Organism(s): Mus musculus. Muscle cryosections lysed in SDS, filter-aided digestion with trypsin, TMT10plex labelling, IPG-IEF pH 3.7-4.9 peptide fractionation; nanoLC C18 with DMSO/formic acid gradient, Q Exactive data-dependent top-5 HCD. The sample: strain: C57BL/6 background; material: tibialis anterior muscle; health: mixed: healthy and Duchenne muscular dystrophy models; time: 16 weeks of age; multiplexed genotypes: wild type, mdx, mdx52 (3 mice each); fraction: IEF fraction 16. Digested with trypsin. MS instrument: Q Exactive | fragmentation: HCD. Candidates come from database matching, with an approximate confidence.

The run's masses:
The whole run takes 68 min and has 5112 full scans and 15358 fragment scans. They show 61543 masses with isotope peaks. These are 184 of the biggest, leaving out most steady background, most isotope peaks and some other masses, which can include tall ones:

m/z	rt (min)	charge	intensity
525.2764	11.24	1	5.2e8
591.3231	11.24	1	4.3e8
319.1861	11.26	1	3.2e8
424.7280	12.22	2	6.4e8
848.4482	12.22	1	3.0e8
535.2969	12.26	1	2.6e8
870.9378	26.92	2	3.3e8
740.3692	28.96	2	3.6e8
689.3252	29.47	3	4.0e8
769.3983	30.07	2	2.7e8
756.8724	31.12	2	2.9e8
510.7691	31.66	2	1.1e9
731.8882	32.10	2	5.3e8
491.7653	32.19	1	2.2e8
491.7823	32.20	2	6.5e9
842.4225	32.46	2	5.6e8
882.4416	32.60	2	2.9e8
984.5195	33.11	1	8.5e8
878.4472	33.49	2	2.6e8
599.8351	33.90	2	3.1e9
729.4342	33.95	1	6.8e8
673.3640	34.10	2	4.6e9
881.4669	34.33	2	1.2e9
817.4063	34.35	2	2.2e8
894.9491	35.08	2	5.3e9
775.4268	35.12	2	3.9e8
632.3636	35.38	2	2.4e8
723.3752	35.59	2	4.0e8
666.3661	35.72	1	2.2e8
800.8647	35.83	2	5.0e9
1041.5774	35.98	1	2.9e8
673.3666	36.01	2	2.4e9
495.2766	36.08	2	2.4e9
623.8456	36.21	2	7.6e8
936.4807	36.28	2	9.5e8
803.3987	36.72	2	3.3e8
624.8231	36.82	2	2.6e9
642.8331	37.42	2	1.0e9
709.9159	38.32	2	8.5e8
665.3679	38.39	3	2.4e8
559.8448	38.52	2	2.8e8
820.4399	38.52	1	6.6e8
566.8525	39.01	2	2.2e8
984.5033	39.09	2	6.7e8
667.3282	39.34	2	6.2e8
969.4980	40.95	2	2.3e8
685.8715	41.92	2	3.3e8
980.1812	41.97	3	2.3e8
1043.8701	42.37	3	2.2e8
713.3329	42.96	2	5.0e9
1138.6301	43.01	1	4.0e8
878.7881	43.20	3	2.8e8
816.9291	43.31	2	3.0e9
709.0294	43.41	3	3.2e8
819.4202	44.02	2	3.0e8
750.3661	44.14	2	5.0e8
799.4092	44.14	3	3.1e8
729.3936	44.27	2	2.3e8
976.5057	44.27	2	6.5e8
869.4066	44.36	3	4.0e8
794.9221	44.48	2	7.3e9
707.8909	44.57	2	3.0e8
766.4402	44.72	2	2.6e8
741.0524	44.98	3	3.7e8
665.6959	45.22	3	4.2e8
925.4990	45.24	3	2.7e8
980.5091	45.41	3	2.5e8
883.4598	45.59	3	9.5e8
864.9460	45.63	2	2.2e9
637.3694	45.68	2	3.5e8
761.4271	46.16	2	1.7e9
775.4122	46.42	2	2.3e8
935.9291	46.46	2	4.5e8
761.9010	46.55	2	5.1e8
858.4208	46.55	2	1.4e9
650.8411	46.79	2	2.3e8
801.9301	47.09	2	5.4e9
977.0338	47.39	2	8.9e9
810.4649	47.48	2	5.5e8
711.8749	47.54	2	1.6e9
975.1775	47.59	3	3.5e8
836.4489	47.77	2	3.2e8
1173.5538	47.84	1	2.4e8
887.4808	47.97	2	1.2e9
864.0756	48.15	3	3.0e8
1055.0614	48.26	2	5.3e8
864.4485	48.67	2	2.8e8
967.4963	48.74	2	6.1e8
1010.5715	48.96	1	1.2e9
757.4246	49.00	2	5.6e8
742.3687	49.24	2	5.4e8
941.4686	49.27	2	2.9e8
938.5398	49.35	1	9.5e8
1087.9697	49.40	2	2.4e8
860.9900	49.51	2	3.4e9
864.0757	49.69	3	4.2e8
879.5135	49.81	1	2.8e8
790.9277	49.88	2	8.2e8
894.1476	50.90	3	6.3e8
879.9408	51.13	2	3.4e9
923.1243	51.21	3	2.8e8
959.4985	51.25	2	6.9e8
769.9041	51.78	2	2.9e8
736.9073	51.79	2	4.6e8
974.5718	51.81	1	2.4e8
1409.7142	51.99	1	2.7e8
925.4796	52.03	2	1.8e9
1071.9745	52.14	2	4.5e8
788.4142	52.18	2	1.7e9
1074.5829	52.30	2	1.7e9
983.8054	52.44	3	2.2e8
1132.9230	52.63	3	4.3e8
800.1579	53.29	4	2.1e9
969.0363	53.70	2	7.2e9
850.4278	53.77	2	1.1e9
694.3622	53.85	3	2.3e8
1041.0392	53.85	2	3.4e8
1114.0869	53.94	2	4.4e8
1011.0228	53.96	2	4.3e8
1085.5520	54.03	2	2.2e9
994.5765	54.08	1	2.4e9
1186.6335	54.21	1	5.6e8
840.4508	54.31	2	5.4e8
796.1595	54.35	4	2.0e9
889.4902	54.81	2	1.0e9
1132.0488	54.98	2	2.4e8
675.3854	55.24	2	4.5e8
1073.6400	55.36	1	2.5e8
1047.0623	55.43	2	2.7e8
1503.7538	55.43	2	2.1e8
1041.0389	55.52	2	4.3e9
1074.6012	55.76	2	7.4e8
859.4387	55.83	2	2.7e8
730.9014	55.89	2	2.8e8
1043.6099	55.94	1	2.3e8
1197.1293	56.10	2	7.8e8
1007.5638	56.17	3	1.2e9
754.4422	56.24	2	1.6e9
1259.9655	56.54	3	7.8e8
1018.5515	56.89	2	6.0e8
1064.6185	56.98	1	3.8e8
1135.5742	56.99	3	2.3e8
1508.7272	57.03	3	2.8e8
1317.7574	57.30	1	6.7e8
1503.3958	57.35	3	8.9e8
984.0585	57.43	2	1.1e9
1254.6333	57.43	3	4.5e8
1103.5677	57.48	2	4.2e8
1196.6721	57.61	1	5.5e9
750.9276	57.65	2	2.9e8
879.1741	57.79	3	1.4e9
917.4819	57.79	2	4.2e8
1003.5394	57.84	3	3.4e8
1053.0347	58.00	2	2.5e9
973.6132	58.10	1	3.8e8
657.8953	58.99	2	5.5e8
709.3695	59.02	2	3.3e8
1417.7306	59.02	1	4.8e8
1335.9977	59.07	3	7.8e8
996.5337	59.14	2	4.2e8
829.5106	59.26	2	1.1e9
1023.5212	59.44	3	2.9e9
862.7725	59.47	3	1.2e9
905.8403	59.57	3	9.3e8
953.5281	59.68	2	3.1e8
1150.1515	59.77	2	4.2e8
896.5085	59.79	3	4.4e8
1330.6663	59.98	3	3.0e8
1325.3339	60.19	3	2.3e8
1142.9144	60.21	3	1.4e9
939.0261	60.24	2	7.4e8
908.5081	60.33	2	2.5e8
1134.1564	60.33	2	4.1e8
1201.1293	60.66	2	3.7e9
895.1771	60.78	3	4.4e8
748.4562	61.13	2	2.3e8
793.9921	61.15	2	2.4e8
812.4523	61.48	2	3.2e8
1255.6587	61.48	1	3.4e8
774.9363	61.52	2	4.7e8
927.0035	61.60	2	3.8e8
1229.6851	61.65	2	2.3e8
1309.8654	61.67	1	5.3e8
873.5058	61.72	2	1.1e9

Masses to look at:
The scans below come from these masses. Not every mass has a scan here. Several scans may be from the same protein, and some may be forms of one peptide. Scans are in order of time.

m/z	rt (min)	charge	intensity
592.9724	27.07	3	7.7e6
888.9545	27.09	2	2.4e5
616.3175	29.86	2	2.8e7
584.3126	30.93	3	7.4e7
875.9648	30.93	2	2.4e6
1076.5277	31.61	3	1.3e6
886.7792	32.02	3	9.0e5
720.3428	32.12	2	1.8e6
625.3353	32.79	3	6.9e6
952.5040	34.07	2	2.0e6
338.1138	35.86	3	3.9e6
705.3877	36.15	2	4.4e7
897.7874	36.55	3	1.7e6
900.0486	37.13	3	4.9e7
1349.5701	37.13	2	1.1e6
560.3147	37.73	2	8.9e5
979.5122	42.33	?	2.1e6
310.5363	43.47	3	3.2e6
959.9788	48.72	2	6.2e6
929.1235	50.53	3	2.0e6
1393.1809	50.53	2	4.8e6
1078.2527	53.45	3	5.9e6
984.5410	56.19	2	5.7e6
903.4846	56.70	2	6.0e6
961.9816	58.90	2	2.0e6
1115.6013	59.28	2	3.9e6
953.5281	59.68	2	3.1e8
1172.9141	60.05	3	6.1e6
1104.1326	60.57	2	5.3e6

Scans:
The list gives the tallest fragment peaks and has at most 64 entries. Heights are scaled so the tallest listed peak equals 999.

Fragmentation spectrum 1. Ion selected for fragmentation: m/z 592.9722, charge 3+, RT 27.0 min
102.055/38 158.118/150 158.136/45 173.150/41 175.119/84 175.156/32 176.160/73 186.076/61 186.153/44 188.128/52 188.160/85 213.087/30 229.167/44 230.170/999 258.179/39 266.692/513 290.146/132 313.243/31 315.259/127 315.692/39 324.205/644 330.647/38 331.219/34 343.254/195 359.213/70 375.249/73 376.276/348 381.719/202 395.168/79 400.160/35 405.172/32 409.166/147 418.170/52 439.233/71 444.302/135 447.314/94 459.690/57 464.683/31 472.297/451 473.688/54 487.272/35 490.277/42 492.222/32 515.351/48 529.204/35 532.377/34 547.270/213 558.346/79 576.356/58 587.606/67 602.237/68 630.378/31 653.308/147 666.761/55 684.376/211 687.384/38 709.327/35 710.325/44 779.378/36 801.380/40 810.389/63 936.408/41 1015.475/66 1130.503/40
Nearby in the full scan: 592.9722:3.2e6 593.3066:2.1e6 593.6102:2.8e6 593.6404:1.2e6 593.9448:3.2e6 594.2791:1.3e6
Leading candidate: [+229.1629]-LEPDSEDDDRK[+229.1629] (99%)
Annotation: [(376.28, "y1"), (532.38, "y2"), (266.69, "y2(2+)"), (324.21, "y3(2+)"), (381.72, "y4(2+)"), (439.23, "y5(2+)"), (547.27, "y7(2+)"), (653.31, "y9(2+)"), (343.25, "b1"), (472.30, "b2"), (684.38, "b4"), (1015.48, "b7"), (1130.50, "b8"), (515.35, "y2-17"), (258.18, "y2-17(2+)"), (630.38, "y3-17"), (315.69, "y3-17(2+)"), (315.26, "a1"), (444.30, "a2"), (213.09, "int(PD)"), (102.06, "imm. E"), (230.17, "cleaved tag")]

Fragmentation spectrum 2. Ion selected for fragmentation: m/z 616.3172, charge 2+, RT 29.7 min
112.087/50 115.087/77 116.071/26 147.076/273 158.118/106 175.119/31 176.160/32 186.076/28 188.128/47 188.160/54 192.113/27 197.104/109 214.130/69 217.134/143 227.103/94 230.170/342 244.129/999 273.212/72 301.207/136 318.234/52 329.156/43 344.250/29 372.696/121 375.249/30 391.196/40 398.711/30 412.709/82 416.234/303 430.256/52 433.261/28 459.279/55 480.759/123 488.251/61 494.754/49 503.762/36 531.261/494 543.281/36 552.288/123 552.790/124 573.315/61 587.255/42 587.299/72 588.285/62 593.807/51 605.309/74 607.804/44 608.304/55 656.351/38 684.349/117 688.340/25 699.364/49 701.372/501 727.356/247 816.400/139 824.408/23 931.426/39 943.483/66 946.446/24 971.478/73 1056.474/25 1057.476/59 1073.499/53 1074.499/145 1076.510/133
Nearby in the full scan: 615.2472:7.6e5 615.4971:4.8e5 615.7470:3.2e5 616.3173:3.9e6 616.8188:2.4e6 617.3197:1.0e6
Leading candidate: [+229.1629]-ADDGRPFPQ (99%)
Annotation: [(147.08, "y1"), (244.13, "y2"), (391.20, "y3"), (488.25, "y4"), (701.37, "y6"), (816.40, "y7"), (931.43, "y8"), (301.21, "b1"), (416.23, "b2"), (531.26, "b3"), (588.29, "b4"), (372.70, "b5(2+)"), (494.75, "b7(2+)"), (543.28, "b8(2+)"), (227.10, "y2-17"), (684.35, "y6-17"), (727.36, "b5-17"), (824.41, "b6-17"), (412.71, "b6-17(2+)"), (971.48, "b7-17"), (273.21, "a1"), (607.80, "precursor-17(2+)"), (214.13, "int(GR)"), (329.16, "int(DGR)"), (112.09, "imm. R-17"), (230.17, "cleaved tag"), (608.30, "precursor-17(2+)+i")]

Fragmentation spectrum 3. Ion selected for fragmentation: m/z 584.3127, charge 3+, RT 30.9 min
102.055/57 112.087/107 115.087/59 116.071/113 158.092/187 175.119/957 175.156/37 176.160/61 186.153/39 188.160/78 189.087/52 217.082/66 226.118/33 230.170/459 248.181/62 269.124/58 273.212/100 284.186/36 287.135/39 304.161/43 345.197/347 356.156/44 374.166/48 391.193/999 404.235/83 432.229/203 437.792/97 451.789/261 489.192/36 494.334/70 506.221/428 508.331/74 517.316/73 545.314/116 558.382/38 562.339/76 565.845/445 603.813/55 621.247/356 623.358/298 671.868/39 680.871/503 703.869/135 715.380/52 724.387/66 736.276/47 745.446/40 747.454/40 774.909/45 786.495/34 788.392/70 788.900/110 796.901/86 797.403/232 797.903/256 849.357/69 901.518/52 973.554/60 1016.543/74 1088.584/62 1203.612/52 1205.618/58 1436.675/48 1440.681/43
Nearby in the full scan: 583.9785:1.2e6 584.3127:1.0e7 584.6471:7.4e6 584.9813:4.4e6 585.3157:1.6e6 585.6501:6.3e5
Leading candidate: [+229.1629]-DSIK[+229.1629]LDDDSER (99%)
Annotation: [(175.12, "y1"), (304.16, "y2"), (391.19, "y3"), (506.22, "y4"), (621.25, "y5"), (736.28, "y6"), (849.36, "y7"), (603.81, "y8(2+)"), (703.87, "y10(2+)"), (345.20, "b1"), (432.23, "b2"), (545.31, "b3"), (451.79, "b4(2+)"), (508.33, "b5(2+)"), (565.85, "b6(2+)"), (623.36, "b7(2+)"), (680.87, "b8(2+)"), (724.39, "b9(2+)"), (158.09, "y1-17"), (287.14, "y2-17"), (374.17, "y3-17"), (489.19, "y4-17"), (671.87, "b8-18(2+)"), (715.38, "b9-18(2+)"), (404.24, "a2"), (517.32, "a3"), (189.09, "int(SE-28)"), (217.08, "int(SE)"), (558.38, "int(SIK[+229.1629])"), (102.06, "imm. E"), (112.09, "imm. R-17"), (230.17, "cleaved tag")]

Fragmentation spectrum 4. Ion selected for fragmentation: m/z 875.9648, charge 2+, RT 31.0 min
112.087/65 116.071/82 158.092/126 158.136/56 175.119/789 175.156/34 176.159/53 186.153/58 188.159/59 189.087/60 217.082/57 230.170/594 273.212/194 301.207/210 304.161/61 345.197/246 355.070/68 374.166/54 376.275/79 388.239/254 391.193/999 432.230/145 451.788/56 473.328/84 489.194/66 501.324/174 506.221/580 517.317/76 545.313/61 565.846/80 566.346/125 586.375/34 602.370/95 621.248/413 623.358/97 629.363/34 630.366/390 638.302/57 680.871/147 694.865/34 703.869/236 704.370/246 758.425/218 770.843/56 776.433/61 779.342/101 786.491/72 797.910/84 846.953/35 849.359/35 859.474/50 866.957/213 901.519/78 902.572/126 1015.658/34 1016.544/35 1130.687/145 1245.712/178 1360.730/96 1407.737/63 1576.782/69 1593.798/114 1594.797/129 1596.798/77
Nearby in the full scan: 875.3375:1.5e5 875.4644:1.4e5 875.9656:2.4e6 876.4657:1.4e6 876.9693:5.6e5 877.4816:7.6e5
Same neutral mass as scan 3, at another charge and at about the same time. Shared peaks include scan 3's b8(2+), y1, y2, y3, y4, y5, y7 and y10(2+).
Leading candidate: [+229.1629]-DSIK[+229.1629]LDDDSER (99%)
Annotation: [(175.12, "y1"), (304.16, "y2"), (391.19, "y3"), (506.22, "y4"), (621.25, "y5"), (849.36, "y7"), (703.87, "y10(2+)"), (345.20, "b1"), (432.23, "b2"), (545.31, "b3"), (902.57, "b4"), (1015.66, "b5"), (1130.69, "b6"), (565.85, "b6(2+)"), (1245.71, "b7"), (623.36, "b7(2+)"), (1360.73, "b8"), (680.87, "b8(2+)"), (158.09, "y1-17"), (374.17, "y3-17"), (489.19, "y4-17"), (694.87, "y10-18(2+)"), (517.32, "a3"), (866.96, "precursor-18(2+)"), (189.09, "int(SE-28)"), (217.08, "int(SE)"), (586.38, "int(K[+229.1629]LD)"), (112.09, "imm. R-17"), (230.17, "cleaved tag"), (704.37, "y10(2+)+i")]

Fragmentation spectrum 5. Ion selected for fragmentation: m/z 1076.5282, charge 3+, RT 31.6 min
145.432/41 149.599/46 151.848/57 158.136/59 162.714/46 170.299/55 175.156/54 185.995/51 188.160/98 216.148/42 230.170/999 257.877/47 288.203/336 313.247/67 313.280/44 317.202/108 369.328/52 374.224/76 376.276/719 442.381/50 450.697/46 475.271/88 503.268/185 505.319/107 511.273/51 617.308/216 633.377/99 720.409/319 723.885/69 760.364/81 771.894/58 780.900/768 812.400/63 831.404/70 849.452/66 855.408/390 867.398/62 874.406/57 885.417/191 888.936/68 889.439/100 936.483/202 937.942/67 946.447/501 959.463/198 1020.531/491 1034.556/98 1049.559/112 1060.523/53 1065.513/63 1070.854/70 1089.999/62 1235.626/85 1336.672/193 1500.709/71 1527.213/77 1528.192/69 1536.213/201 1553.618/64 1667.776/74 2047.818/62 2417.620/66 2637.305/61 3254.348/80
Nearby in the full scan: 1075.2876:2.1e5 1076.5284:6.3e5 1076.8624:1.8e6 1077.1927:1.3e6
Leading candidate: [+229.1629]-SGENE[+14.0157]AQK[+229.1629]EDSEDTGELSESQEK[+229.1629] (90%)
Annotation: [(376.28, "y1"), (505.32, "y2"), (633.38, "y3"), (720.41, "y4"), (849.45, "y5"), (936.48, "y6"), (1049.56, "y7"), (1235.63, "y9"), (1336.67, "y10"), (1667.78, "y13"), (317.20, "b1"), (374.22, "b2"), (503.27, "b3"), (617.31, "b4"), (760.36, "b5"), (831.40, "b6"), (959.46, "b7"), (780.90, "b10(2+)"), (888.94, "b12(2+)"), (946.45, "b13(2+)"), (1090.00, "b16(2+)"), (771.89, "b10-18(2+)"), (937.94, "b13-17(2+)"), (475.27, "a3"), (1070.85, "precursor-17(3+)"), (230.17, "cleaved tag"), (889.44, "b12(2+)+i")]

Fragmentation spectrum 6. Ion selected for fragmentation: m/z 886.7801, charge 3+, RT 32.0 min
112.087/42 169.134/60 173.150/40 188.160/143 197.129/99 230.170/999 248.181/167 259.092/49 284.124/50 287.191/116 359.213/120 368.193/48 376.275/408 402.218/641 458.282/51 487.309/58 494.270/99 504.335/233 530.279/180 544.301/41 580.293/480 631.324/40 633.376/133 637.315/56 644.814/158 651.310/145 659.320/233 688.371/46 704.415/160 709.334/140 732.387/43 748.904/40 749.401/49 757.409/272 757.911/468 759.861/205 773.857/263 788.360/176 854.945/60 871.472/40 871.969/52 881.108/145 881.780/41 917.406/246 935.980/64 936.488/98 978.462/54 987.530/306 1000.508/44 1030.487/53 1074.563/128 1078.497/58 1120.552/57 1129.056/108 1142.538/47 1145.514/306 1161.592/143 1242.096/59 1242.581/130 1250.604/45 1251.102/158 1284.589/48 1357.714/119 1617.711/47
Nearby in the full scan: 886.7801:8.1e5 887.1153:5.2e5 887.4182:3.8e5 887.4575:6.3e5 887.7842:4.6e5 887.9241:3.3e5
Leading candidate: [+229.1629]-GDQEEELDRPVSSPGEAEQK[+229.1629] (99%)
Annotation: [(376.28, "y1"), (504.34, "y2"), (633.38, "y3"), (704.42, "y4"), (987.53, "y7"), (494.27, "y7(2+)"), (1074.56, "y8"), (1161.59, "y9"), (1357.71, "y11"), (757.41, "y12(2+)"), (871.47, "y14(2+)"), (935.98, "y15(2+)"), (1000.51, "y16(2+)"), (1129.06, "y18(2+)"), (287.19, "b1"), (402.22, "b2"), (530.28, "b3"), (659.32, "b4"), (788.36, "b5"), (917.41, "b6"), (1030.49, "b7"), (1145.51, "b8"), (651.31, "b9(2+)"), (487.31, "y2-17"), (748.90, "y12-17(2+)"), (1120.55, "y18-17(2+)"), (1284.59, "b9-17"), (631.32, "a4"), (881.11, "precursor-17(3+)"), (169.13, "int(PV-28)"), (197.13, "int(PV)"), (259.09, "int(EE)"), (284.12, "int(PGE)"), (112.09, "imm. R-17"), (230.17, "cleaved tag"), (749.40, "y12-17(2+)+i"), (757.91, "y12(2+)+i"), (871.97, "y14(2+)+i"), (936.49, "y15(2+)+i")]

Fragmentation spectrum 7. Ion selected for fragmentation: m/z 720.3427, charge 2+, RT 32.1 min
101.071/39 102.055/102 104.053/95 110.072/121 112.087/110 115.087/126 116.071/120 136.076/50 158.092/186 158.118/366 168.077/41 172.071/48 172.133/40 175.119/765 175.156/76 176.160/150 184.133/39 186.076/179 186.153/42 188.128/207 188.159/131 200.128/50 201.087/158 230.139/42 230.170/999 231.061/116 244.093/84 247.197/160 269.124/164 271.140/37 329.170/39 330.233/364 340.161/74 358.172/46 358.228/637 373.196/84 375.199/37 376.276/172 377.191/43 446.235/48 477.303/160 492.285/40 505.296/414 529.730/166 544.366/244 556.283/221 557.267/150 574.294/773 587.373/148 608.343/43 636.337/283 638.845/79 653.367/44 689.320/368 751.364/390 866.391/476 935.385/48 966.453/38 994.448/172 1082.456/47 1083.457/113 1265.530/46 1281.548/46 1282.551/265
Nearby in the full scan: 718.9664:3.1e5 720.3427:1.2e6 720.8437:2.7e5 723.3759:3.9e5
Leading candidate: [+229.1629]-QFMDDQAAER (99%)
Annotation: [(175.12, "y1"), (375.20, "y3"), (446.24, "y4"), (574.29, "y5"), (689.32, "y6"), (935.39, "y8"), (1082.46, "y9"), (358.23, "b1"), (505.30, "b2"), (636.34, "b3"), (751.36, "b4"), (866.39, "b5"), (994.45, "b6"), (158.09, "y1-17"), (358.17, "y3-17"), (556.28, "y5-18"), (557.27, "y5-17"), (330.23, "a1"), (477.30, "a2"), (608.34, "a3"), (966.45, "a6"), (201.09, "int(AE)"), (231.06, "int(DD)"), (244.09, "int(DQ)"), (271.14, "int(QAA)"), (101.07, "imm. Q"), (102.06, "imm. E"), (104.05, "imm. M"), (112.09, "imm. R-17"), (230.17, "cleaved tag")]

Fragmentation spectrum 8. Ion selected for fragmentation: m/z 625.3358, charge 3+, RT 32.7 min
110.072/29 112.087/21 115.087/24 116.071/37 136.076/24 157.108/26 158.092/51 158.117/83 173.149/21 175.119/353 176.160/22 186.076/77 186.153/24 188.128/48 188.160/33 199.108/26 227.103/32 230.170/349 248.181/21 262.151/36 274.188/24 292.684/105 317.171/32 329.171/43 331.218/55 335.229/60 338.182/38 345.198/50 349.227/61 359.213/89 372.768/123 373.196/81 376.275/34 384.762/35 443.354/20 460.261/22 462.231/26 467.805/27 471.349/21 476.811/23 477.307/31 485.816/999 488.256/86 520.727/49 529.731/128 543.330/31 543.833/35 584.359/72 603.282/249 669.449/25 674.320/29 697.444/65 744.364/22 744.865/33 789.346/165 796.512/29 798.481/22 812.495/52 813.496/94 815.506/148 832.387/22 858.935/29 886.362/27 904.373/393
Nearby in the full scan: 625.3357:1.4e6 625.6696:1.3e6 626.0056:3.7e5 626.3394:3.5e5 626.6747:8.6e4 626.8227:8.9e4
Leading candidate: [+229.1629]-EEDADDPEK[+229.1629]IVR (99%)
Annotation: [(175.12, "y1"), (274.19, "y2"), (372.77, "y4(2+)"), (485.82, "y6(2+)"), (543.33, "y7(2+)"), (359.21, "b1"), (488.26, "b2"), (603.28, "b3"), (674.32, "b4"), (789.35, "b5"), (904.37, "b6"), (744.36, "b9(2+)"), (157.11, "y1-18"), (158.09, "y1-17"), (476.81, "y6-18(2+)"), (477.31, "y6-17(2+)"), (886.36, "b6-18"), (331.22, "a1"), (460.26, "a2"), (199.11, "int(PE-28)"), (227.10, "int(PE)"), (443.35, "int(K[+229.1629]I-28)"), (471.35, "int(K[+229.1629]I)"), (584.36, "int(PEK[+229.1629])"), (697.44, "int(PEK[+229.1629]I)"), (796.51, "int(PEK[+229.1629]IV)"), (112.09, "imm. R-17"), (230.17, "cleaved tag"), (543.83, "y7(2+)+i"), (744.87, "b9(2+)+i")]

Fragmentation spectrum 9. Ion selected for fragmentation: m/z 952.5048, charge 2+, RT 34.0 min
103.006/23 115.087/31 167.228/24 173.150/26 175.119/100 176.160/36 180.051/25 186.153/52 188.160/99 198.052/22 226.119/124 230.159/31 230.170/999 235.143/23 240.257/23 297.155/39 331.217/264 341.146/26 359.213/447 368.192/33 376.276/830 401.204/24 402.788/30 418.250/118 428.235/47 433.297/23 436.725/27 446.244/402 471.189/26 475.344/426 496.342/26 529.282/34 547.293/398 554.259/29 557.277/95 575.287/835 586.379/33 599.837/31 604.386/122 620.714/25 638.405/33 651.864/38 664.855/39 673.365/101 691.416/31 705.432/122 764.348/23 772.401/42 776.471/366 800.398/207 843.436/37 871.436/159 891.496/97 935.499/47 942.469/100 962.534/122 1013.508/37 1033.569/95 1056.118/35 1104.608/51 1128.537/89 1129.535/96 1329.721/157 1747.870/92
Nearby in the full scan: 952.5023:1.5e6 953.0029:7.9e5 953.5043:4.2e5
Leading candidate: [+229.1629]-ESEPQAAADATEVK[+229.1629] (99%)
Annotation: [(376.28, "y1"), (475.34, "y2"), (604.39, "y3"), (705.43, "y4"), (776.47, "y5"), (891.50, "y6"), (962.53, "y7"), (1033.57, "y8"), (1104.61, "y9"), (1329.72, "y11"), (359.21, "b1"), (446.24, "b2"), (575.29, "b3"), (800.40, "b5"), (871.44, "b6"), (942.47, "b7"), (1013.51, "b8"), (1128.54, "b9"), (586.38, "y3-18"), (428.24, "b2-18"), (557.28, "b3-18"), (331.22, "a1"), (418.25, "a2"), (547.29, "a3"), (772.40, "a5"), (843.44, "a6"), (226.12, "int(PQ)"), (297.16, "int(PQA)"), (368.19, "int(PQAA)"), (401.20, "int(ATEV)"), (554.26, "int(PQAAAD)"), (230.17, "cleaved tag"), (1129.54, "b9+i")]

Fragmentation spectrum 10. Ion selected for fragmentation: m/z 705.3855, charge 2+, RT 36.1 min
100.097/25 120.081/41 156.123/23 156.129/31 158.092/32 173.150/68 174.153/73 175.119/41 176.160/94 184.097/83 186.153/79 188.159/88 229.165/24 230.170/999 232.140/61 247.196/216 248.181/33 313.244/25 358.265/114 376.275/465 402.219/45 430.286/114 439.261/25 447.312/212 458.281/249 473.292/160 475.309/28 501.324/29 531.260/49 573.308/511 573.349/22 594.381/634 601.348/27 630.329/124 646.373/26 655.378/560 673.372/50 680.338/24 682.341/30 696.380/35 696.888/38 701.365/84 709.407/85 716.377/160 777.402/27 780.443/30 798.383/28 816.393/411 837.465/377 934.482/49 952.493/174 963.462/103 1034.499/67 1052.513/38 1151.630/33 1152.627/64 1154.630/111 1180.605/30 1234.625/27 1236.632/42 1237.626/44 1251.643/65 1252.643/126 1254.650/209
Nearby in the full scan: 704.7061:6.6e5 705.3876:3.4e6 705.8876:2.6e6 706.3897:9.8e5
Leading candidate: [+229.1629]-K[+100.0160]DGADFAK[+229.1629] (90%)
Annotation: [(376.28, "y1"), (447.31, "y2"), (594.38, "y3"), (709.41, "y4"), (780.44, "y5"), (837.47, "y6"), (952.49, "y7"), (458.28, "b1"), (573.31, "b2"), (630.33, "b3"), (701.37, "b4"), (816.39, "b5"), (963.46, "b6"), (1034.50, "b7"), (358.27, "y1-18"), (934.48, "y7-18"), (798.38, "b5-18"), (430.29, "a1"), (673.37, "a4"), (696.38, "precursor-18(2+)"), (120.08, "imm. F"), (230.17, "cleaved tag"), (696.89, "precursor-18(2+)+i")]

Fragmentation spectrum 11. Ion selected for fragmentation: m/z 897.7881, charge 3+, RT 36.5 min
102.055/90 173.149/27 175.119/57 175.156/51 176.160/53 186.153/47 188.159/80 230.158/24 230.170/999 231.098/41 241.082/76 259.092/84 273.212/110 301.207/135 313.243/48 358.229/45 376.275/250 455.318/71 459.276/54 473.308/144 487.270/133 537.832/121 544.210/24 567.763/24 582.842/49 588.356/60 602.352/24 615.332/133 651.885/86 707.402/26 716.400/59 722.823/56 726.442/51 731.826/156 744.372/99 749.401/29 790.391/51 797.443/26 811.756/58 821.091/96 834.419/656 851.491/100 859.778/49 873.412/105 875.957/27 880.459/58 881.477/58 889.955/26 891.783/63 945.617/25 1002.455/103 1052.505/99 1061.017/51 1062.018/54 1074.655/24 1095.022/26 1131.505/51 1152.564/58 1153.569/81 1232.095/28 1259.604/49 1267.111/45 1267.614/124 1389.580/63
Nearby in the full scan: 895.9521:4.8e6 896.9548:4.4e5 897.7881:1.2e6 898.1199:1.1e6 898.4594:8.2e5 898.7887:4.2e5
Leading candidate: [+229.1629]-AGEQEEEEEEVEEK[+229.1629]K[+229.1629]PD (99%)
Annotation: [(231.10, "y2"), (588.36, "y3"), (945.62, "y4"), (473.31, "y4(2+)"), (1074.66, "y5"), (537.83, "y5(2+)"), (602.35, "y6(2+)"), (651.89, "y7(2+)"), (716.40, "y8(2+)"), (301.21, "b1"), (358.23, "b2"), (487.27, "b3"), (615.33, "b4"), (744.37, "b5"), (873.41, "b6"), (1002.46, "b7"), (1131.51, "b8"), (1389.58, "b10"), (1052.51, "b14(2+)"), (707.40, "y8-18(2+)"), (273.21, "a1"), (459.28, "a3"), (891.78, "precursor-18(3+)"), (102.06, "imm. E"), (230.17, "cleaved tag")]

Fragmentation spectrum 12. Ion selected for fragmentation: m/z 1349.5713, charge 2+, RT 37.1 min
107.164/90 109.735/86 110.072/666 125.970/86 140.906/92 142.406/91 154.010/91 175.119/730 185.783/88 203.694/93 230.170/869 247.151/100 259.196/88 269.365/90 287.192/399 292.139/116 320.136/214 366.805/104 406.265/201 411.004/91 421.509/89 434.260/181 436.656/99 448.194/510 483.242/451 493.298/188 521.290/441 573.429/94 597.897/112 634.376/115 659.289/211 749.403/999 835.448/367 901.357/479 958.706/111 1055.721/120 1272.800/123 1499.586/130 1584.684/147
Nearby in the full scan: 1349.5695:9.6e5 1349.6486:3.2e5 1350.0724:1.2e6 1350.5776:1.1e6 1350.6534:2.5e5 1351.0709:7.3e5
Leading candidate: [+229.1629]-GFSLDQSGASC[+57.0215]EDVDEC[+57.0215]EGNHR (90%)
Annotation: [(175.12, "y1"), (483.24, "y4"), (901.36, "y7"), (287.19, "b1"), (434.26, "b2"), (521.29, "b3"), (634.38, "b4"), (749.40, "b5"), (259.20, "a1"), (406.27, "a2"), (493.30, "a3"), (110.07, "imm. H"), (230.17, "cleaved tag")]

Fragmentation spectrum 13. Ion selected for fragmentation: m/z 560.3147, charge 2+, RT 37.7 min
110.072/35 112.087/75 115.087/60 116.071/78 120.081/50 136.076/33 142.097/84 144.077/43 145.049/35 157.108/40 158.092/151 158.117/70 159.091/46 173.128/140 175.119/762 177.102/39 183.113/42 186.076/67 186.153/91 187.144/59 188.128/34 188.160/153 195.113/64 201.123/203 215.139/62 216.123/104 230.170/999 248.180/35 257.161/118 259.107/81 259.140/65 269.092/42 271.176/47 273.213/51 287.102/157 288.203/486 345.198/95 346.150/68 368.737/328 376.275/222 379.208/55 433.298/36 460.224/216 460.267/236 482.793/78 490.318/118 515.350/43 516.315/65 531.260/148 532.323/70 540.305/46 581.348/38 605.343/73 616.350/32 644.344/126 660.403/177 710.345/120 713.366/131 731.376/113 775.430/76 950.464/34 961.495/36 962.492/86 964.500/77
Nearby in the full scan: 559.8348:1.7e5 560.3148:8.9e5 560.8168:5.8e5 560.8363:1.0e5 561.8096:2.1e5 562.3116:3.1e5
Leading candidate: [+229.1629]-DDALSLTR (99%)
Annotation: [(175.12, "y1"), (660.40, "y6"), (775.43, "y7"), (345.20, "b1"), (460.22, "b2"), (531.26, "b3"), (644.34, "b4"), (731.38, "b5"), (157.11, "y1-18"), (158.09, "y1-17"), (259.14, "y2-17"), (713.37, "b5-18"), (616.35, "a4"), (112.09, "imm. R-17"), (230.17, "cleaved tag")]

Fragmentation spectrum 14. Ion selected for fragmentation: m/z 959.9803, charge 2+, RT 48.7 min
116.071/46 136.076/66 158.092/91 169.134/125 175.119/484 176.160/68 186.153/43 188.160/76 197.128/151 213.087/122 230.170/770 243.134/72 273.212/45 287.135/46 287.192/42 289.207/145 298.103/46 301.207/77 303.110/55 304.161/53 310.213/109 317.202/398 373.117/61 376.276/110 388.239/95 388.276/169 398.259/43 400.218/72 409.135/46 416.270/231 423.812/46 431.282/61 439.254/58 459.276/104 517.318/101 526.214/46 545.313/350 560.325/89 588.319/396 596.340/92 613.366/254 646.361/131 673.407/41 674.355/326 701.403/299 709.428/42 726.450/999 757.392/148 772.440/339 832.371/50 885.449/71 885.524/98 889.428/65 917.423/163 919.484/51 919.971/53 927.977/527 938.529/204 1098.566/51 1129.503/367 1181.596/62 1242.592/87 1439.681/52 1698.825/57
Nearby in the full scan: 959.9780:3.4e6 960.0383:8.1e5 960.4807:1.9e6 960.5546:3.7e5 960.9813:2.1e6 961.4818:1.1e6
Leading candidate: [+229.1629]-SVEEM[+15.9949]C[+57.0215]PDIPVLER (99%)
Annotation: [(175.12, "y1"), (304.16, "y2"), (613.37, "y5"), (726.45, "y6"), (938.53, "y8"), (1098.57, "y9"), (317.20, "b1"), (416.27, "b2"), (545.31, "b3"), (674.36, "b4"), (158.09, "y1-17"), (287.14, "y2-17"), (400.22, "y3-17"), (596.34, "y5-17"), (709.43, "y6-17"), (1181.60, "y10-64"), (1439.68, "y12-64"), (398.26, "b2-18"), (757.39, "b5-64"), (917.42, "b6-64"), (1129.50, "b8-64"), (1242.59, "b9-64"), (289.21, "a1"), (388.28, "a2"), (517.32, "a3"), (646.36, "a4"), (927.98, "precursor-64(2+)"), (169.13, "int(PV-28)"), (197.13, "int(PV)"), (213.09, "int(PD)"), (243.13, "int(LE)"), (310.21, "int(IPV)"), (373.12, "int(C[+57.0215]PD)"), (439.25, "int(PVLE)"), (230.17, "cleaved tag")]

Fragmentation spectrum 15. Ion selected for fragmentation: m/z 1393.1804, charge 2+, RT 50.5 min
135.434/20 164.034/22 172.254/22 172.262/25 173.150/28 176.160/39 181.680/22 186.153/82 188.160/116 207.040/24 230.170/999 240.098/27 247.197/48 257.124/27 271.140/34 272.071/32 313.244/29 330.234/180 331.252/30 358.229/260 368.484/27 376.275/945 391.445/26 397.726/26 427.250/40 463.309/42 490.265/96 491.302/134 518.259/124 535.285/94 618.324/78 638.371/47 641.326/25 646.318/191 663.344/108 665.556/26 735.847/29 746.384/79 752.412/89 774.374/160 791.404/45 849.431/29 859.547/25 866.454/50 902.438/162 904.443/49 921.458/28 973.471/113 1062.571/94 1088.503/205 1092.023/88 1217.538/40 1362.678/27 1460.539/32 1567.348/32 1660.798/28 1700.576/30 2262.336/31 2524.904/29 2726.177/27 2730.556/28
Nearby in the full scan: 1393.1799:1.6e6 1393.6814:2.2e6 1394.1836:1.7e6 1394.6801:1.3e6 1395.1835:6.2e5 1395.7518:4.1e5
Leading candidate: [+229.1629]-QC[+57.0215]QQQADEVTEIM[+15.9949]LNNFDK[+229.1629] (99%)
Annotation: [(376.28, "y1"), (491.30, "y2"), (638.37, "y3"), (752.41, "y4"), (866.45, "y5"), (849.43, "y12(2+)"), (358.23, "b1"), (518.26, "b2"), (646.32, "b3"), (774.37, "b4"), (902.44, "b5"), (973.47, "b6"), (1088.50, "b7"), (1217.54, "b8"), (1062.57, "y7-64"), (330.23, "a1"), (490.27, "a2"), (618.32, "a3"), (746.38, "a4"), (257.12, "int(QQ)"), (230.17, "cleaved tag")]

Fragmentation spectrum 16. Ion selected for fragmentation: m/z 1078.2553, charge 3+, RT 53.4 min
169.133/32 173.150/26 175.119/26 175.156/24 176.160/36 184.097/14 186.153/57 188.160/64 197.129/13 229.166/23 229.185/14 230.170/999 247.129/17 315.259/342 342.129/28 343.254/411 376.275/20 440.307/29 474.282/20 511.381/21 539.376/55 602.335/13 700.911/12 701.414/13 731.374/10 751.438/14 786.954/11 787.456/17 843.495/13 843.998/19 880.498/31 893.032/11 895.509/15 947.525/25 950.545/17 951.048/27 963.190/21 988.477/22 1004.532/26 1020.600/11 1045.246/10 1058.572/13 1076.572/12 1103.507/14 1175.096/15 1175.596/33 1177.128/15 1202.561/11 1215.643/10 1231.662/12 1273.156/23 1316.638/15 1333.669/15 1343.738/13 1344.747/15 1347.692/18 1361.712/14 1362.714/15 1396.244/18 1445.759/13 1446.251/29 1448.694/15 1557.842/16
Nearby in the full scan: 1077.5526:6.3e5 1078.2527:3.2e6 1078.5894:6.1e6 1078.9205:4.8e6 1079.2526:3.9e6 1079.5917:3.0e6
Leading candidate: [+229.1629]-IPVPEDK[+229.1629]YTALVDQEEK[+100.0160]EDVK[+229.1629] (90%)
Annotation: [(376.28, "y1"), (947.53, "y5"), (1076.57, "y6"), (1333.67, "y8"), (1448.69, "y9"), (1177.13, "y15(2+)"), (1347.69, "y18(2+)"), (1445.76, "y20(2+)"), (343.25, "b1"), (440.31, "b2"), (539.38, "b3"), (880.50, "b6"), (700.91, "b8(2+)"), (751.44, "b9(2+)"), (786.95, "b10(2+)"), (843.50, "b11(2+)"), (893.03, "b12(2+)"), (950.55, "b13(2+)"), (1316.64, "y8-17"), (315.26, "a1"), (511.38, "a3"), (342.13, "int(PED)"), (602.34, "int(EDK[+229.1629])"), (895.51, "int(PVPEDK[+229.1629])"), (230.17, "cleaved tag"), (701.41, "b8(2+)+i"), (787.46, "b10(2+)+i"), (844.00, "b11(2+)+i"), (951.05, "b13(2+)+i"), (1446.25, "y20(2+)+i")]

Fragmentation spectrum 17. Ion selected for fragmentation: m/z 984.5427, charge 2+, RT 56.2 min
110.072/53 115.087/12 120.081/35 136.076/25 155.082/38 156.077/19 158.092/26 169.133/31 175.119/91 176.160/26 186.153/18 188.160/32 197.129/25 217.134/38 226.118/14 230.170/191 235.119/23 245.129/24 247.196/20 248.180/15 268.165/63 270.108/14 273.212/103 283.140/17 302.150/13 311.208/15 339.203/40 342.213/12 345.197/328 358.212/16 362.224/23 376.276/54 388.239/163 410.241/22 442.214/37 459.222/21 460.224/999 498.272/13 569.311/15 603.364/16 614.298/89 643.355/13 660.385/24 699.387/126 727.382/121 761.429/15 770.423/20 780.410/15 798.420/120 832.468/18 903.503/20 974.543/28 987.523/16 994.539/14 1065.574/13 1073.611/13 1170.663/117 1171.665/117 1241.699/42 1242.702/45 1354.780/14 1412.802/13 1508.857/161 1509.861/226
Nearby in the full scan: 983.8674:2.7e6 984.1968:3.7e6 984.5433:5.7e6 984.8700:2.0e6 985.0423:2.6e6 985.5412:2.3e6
Leading candidate: [+229.1629]-DDPGLAPVAAATGPFLAR (99%)
Annotation: [(175.12, "y1"), (603.36, "y5"), (660.39, "y6"), (761.43, "y7"), (832.47, "y8"), (903.50, "y9"), (974.54, "y10"), (1073.61, "y11"), (1170.66, "y12"), (1241.70, "y13"), (1354.78, "y14"), (1508.86, "y16"), (345.20, "b1"), (460.22, "b2"), (614.30, "b4"), (727.38, "b5"), (798.42, "b6"), (994.54, "b8"), (1065.57, "b9"), (158.09, "y1-17"), (342.21, "y3-17"), (643.36, "y6-17"), (442.21, "b2-18"), (780.41, "b6-18"), (699.39, "a5"), (770.42, "a6"), (155.08, "int(PG)"), (169.13, "int(PV-28)"), (197.13, "int(PV)"), (217.13, "int(PF-28)"), (245.13, "int(PF)"), (268.17, "int(PGL)"), (270.11, "int(DPG)"), (302.15, "int(GPF)"), (339.20, "int(PGLA)"), (358.21, "int(PFL)"), (410.24, "int(PVAAA)"), (120.08, "imm. F"), (230.17, "cleaved tag"), (1171.67, "y12+i"), (1242.70, "y13+i"), (1509.86, "y16+i")]

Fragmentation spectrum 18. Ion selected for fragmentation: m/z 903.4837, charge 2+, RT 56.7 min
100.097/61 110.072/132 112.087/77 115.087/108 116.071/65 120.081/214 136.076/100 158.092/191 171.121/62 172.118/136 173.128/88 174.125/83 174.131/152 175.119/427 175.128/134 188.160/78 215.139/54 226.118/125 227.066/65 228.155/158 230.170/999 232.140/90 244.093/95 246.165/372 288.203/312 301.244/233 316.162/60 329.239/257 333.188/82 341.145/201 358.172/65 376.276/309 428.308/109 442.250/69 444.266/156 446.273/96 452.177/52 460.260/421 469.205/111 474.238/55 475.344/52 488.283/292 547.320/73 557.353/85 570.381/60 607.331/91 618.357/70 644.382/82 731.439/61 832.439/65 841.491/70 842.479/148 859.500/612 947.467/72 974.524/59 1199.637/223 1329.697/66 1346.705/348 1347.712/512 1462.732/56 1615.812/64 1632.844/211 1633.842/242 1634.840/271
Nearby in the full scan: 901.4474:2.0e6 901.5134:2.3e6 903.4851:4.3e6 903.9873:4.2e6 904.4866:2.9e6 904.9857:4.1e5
Leading candidate: unidentified

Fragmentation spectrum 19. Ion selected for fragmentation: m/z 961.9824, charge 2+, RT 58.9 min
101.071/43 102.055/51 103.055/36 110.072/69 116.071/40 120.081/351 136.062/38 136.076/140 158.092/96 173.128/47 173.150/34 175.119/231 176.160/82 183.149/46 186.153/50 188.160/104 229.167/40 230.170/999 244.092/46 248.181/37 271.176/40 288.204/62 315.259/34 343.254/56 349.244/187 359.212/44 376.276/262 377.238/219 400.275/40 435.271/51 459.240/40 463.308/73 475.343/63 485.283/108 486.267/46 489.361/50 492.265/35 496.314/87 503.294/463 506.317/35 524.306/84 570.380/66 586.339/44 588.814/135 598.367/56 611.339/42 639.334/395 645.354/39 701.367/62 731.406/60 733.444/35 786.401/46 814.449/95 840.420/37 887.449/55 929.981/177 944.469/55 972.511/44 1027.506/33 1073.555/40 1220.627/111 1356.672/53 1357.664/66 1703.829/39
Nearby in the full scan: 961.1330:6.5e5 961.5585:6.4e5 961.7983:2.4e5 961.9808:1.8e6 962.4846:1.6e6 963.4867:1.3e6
Leading candidate: [+229.1629]-FFDFTGM[+15.9949]TLDQSLR (99%)
Annotation: [(175.12, "y1"), (288.20, "y2"), (503.29, "y4"), (731.41, "y6"), (377.24, "b1"), (524.31, "b2"), (639.33, "b3"), (786.40, "b4"), (887.45, "b5"), (944.47, "b6"), (158.09, "y1-17"), (271.18, "y2-17"), (485.28, "y4-18"), (486.27, "y4-17"), (814.45, "y7-18"), (972.51, "y9-64"), (1073.56, "y10-64"), (1220.63, "y11-64"), (1027.51, "b7-64"), (1356.67, "b10-64"), (349.24, "a1"), (496.31, "a2"), (611.34, "a3"), (929.98, "precursor-64(2+)"), (244.09, "int(DQ)"), (101.07, "imm. Q"), (120.08, "imm. F"), (230.17, "cleaved tag"), (1357.66, "b10-64+i")]

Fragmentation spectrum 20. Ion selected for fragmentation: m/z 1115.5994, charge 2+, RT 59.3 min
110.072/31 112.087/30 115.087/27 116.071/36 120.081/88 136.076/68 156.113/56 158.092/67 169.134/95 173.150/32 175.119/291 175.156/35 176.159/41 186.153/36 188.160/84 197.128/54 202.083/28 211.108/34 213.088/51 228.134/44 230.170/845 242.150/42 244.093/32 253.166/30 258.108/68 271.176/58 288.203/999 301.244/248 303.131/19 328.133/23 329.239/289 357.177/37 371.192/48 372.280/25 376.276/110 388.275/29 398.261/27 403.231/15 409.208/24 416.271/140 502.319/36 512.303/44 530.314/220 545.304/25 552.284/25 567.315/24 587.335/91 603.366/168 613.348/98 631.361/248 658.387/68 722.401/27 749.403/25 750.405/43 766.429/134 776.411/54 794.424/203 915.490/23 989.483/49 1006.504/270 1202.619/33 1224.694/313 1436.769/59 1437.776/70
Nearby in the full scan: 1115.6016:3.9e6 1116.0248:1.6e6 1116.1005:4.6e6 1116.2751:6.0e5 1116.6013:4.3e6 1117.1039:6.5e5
Leading candidate: [+229.1629]-VSNTYPDPVIQELAADLR (99%)
Annotation: [(175.12, "y1"), (288.20, "y2"), (403.23, "y3"), (545.30, "y5"), (658.39, "y6"), (915.49, "y8"), (1224.69, "y11"), (1436.77, "y13"), (329.24, "b1"), (416.27, "b2"), (530.31, "b3"), (631.36, "b4"), (794.42, "b5"), (1006.50, "b7"), (1202.62, "b9"), (158.09, "y1-17"), (271.18, "y2-17"), (398.26, "b2-18"), (512.30, "b3-18"), (613.35, "b4-18"), (776.41, "b5-18"), (989.48, "b7-17"), (301.24, "a1"), (388.28, "a2"), (502.32, "a3"), (603.37, "a4"), (766.43, "a5"), (169.13, "int(PV-28)"), (197.13, "int(PV)"), (202.08, "int(SN)"), (213.09, "int(PD)"), (242.15, "int(IQ)"), (258.11, "int(QE)"), (303.13, "int(SNT)"), (371.19, "int(IQE)"), (409.21, "int(PDPV)"), (567.32, "int(PVIQE)"), (112.09, "imm. R-17"), (136.08, "imm. Y"), (230.17, "cleaved tag"), (1437.78, "y13+i")]

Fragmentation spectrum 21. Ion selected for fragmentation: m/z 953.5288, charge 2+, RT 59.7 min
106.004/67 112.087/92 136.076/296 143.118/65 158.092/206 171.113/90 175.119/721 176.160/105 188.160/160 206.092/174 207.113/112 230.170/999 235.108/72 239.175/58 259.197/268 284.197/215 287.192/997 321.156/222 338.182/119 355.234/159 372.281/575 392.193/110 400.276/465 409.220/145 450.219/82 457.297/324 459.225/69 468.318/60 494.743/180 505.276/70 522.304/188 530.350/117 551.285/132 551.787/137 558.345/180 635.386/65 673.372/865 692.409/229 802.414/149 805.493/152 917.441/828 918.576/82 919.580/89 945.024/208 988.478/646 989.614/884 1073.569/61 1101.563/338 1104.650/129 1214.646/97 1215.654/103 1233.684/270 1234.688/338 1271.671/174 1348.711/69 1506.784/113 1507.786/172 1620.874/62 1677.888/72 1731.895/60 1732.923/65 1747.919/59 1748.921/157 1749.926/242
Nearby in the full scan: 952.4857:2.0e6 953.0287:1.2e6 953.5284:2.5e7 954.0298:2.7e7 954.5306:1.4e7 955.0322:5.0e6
Leading candidate: [+229.1629]-GLGTDEDAIIGILAYR (99%)
Annotation: [(175.12, "y1"), (338.18, "y2"), (409.22, "y3"), (522.30, "y4"), (635.39, "y5"), (692.41, "y6"), (805.49, "y7"), (918.58, "y8"), (989.61, "y9"), (1104.65, "y10"), (1233.68, "y11"), (1348.71, "y12"), (1506.78, "y14"), (287.19, "b1"), (400.28, "b2"), (457.30, "b3"), (558.35, "b4"), (673.37, "b5"), (802.41, "b6"), (917.44, "b7"), (988.48, "b8"), (1101.56, "b9"), (1214.65, "b10"), (1271.67, "b11"), (158.09, "y1-17"), (321.16, "y2-17"), (392.19, "y3-17"), (505.28, "y4-17"), (259.20, "a1"), (372.28, "a2"), (530.35, "a4"), (1073.57, "a9"), (143.12, "int(LG-28)"), (171.11, "int(LG)"), (207.11, "int(AY-28)"), (235.11, "int(AY)"), (284.20, "int(IIG)"), (355.23, "int(AIIG)"), (112.09, "imm. R-17"), (136.08, "imm. Y"), (230.17, "cleaved tag"), (919.58, "y8+i"), (1215.65, "b10+i"), (1234.69, "y11+i"), (1507.79, "y14+i")]

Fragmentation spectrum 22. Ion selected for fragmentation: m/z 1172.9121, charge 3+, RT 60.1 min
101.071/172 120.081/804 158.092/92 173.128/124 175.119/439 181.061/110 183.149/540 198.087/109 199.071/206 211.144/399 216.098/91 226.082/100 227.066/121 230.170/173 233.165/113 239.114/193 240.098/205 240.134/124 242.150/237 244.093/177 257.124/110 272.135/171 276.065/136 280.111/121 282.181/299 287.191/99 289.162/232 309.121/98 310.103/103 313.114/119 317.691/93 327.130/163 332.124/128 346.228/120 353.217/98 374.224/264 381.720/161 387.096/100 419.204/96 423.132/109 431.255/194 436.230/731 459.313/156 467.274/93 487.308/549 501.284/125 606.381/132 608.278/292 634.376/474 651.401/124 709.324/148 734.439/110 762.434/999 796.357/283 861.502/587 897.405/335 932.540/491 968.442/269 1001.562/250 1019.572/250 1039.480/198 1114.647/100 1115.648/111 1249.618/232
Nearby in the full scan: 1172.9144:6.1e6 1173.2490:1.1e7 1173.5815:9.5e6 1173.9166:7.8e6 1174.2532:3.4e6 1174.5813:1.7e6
Leading candidate: [+229.1629]-GSLFQVASLQDC[+57.0215]FLQQSEPLAATSTGDFNR (99%)
Annotation: [(175.12, "y1"), (289.16, "y2"), (436.23, "y3"), (608.28, "y5"), (709.32, "y6"), (796.36, "y7"), (897.41, "y8"), (968.44, "y9"), (1039.48, "y10"), (1249.62, "y12"), (287.19, "b1"), (374.22, "b2"), (487.31, "b3"), (634.38, "b4"), (762.43, "b5"), (861.50, "b6"), (932.54, "b7"), (1019.57, "b8"), (158.09, "y1-17"), (272.14, "y2-17"), (419.20, "y3-17"), (1001.56, "b8-18"), (1114.65, "b9-18"), (346.23, "a2"), (459.31, "a3"), (606.38, "a4"), (734.44, "a5"), (183.15, "int(PL-28)"), (198.09, "int(QS-18)"), (211.14, "int(PL)"), (216.10, "int(QS)"), (242.15, "int(LQ)"), (244.09, "int(QD)"), (257.12, "int(QQ)"), (276.07, "int(DC[+57.0215])"), (282.18, "int(PLA)"), (353.22, "int(PLAA)"), (423.13, "int(DC[+57.0215]F)"), (101.07, "imm. Q"), (120.08, "imm. F"), (230.17, "cleaved tag"), (1115.65, "b9-18+i")]

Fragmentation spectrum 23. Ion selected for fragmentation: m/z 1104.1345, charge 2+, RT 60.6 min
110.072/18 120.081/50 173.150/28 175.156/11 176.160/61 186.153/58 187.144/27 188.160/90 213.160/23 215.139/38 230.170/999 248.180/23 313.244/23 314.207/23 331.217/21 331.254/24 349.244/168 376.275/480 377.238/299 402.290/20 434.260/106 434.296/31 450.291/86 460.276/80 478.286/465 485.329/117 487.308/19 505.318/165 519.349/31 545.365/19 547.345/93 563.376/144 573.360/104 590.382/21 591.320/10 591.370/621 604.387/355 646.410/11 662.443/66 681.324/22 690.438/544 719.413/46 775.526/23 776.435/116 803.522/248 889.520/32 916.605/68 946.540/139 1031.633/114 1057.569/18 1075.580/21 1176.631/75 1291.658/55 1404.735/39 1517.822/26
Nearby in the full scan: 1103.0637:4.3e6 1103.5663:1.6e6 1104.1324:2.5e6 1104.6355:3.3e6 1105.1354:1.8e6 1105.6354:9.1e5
Leading candidate: [+229.1629]-FTLVLLDTEGLGDVEK[+229.1629] (99%)
Annotation: [(376.28, "y1"), (505.32, "y2"), (604.39, "y3"), (719.41, "y4"), (776.44, "y5"), (889.52, "y6"), (946.54, "y7"), (1075.58, "y8"), (1176.63, "y9"), (1291.66, "y10"), (1404.74, "y11"), (1517.82, "y12"), (377.24, "b1"), (478.29, "b2"), (591.37, "b3"), (690.44, "b4"), (803.52, "b5"), (916.61, "b6"), (1031.63, "b7"), (487.31, "y2-18"), (1057.57, "y8-18"), (460.28, "b2-18"), (573.36, "b3-18"), (349.24, "a1"), (450.29, "a2"), (563.38, "a3"), (662.44, "a4"), (775.53, "a5"), (187.14, "int(TL-28)"), (213.16, "int(LV)"), (215.14, "int(TL)"), (314.21, "int(TLV)"), (120.08, "imm. F"), (230.17, "cleaved tag")]

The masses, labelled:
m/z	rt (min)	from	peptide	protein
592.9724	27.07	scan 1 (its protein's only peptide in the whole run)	[+229.1629]-LEPDSEDDDRK[+229.1629]	Myo18a (rests on one peptide)
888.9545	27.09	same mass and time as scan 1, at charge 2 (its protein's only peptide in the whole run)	[+229.1629]-LEPDSEDDDRK[+229.1629]	Myo18a (rests on one peptide)
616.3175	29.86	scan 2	[+229.1629]-ADDGRPFPQ	Aldoa
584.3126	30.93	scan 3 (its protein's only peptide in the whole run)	[+229.1629]-DSIK[+229.1629]LDDDSER	Cand1 (rests on one peptide)
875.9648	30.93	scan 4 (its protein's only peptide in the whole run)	[+229.1629]-DSIK[+229.1629]LDDDSER	Cand1 (rests on one peptide)
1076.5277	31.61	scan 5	[+229.1629]-SGENE[+14.0157]AQK[+229.1629]EDSEDTGELSESQEK[+229.1629]	Sh3bgr
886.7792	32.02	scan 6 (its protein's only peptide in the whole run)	[+229.1629]-GDQEEELDRPVSSPGEAEQK[+229.1629]	Zzef1 (rests on one peptide)
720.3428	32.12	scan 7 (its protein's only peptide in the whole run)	[+229.1629]-QFMDDQAAER	Pcnt (rests on one peptide)
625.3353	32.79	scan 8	[+229.1629]-EEDADDPEK[+229.1629]IVR	Ryr1
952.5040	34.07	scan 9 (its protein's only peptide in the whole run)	[+229.1629]-ESEPQAAADATEVK[+229.1629]	Basp1 (rests on one peptide)
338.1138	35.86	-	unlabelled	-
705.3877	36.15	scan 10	[+229.1629]-K[+100.0160]DGADFAK[+229.1629]	Aldoa (or a close relative)
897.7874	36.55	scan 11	[+229.1629]-AGEQEEEEEEVEEK[+229.1629]K[+229.1629]PD	Ryr1
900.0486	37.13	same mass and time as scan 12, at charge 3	[+229.1629]-GFSLDQSGASC[+57.0215]EDVDEC[+57.0215]EGNHR	Fbn1
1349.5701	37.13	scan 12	[+229.1629]-GFSLDQSGASC[+57.0215]EDVDEC[+57.0215]EGNHR	Fbn1
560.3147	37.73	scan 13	[+229.1629]-DDALSLTR	Ryr1
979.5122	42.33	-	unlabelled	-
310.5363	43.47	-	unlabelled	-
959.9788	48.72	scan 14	[+229.1629]-SVEEM[+15.9949]C[+57.0215]PDIPVLER	Ryr1
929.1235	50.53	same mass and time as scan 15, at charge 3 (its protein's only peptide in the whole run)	[+229.1629]-QC[+57.0215]QQQADEVTEIM[+15.9949]LNNFDK[+229.1629]	Vamp5 (rests on one peptide)
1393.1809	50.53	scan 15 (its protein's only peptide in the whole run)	[+229.1629]-QC[+57.0215]QQQADEVTEIM[+15.9949]LNNFDK[+229.1629]	Vamp5 (rests on one peptide)
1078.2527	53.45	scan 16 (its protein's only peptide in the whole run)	[+229.1629]-IPVPEDK[+229.1629]YTALVDQEEK[+100.0160]EDVK[+229.1629]	Atp5pd (rests on one peptide)
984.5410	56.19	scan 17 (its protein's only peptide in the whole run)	[+229.1629]-DDPGLAPVAAATGPFLAR	Kcna7 (rests on one peptide)
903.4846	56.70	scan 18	unlabelled	-
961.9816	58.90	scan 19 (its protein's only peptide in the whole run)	[+229.1629]-FFDFTGM[+15.9949]TLDQSLR	Psd3 (rests on one peptide)
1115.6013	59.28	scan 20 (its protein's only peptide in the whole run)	[+229.1629]-VSNTYPDPVIQELAADLR	Tango6 (rests on one peptide)
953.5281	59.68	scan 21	[+229.1629]-GLGTDEDAIIGILAYR	Anxa4
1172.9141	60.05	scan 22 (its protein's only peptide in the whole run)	[+229.1629]-GSLFQVASLQDC[+57.0215]FLQQSEPLAATSTGDFNR	Thbs4 (rests on one peptide)
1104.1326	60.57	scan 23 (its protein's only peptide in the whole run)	[+229.1629]-FTLVLLDTEGLGDVEK[+229.1629]	Gbp7 (rests on one peptide)

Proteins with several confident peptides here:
- Scans 2 and 10: 2 peptides of Fructose-bisphosphate aldolase A (Aldoa, P05064). These scans cover residues 88-96 and 140-147 of its 364 residues. 1 of the peptides could also come from a close relative.
- Scans 8, 11, 13 and 14: 4 peptides of Ryanodine receptor 1 (Ryr1, E9PZQ0). These scans cover residues 386-393, 3236-3249, 3584-3595 and 3681-3697 of its 5035 residues.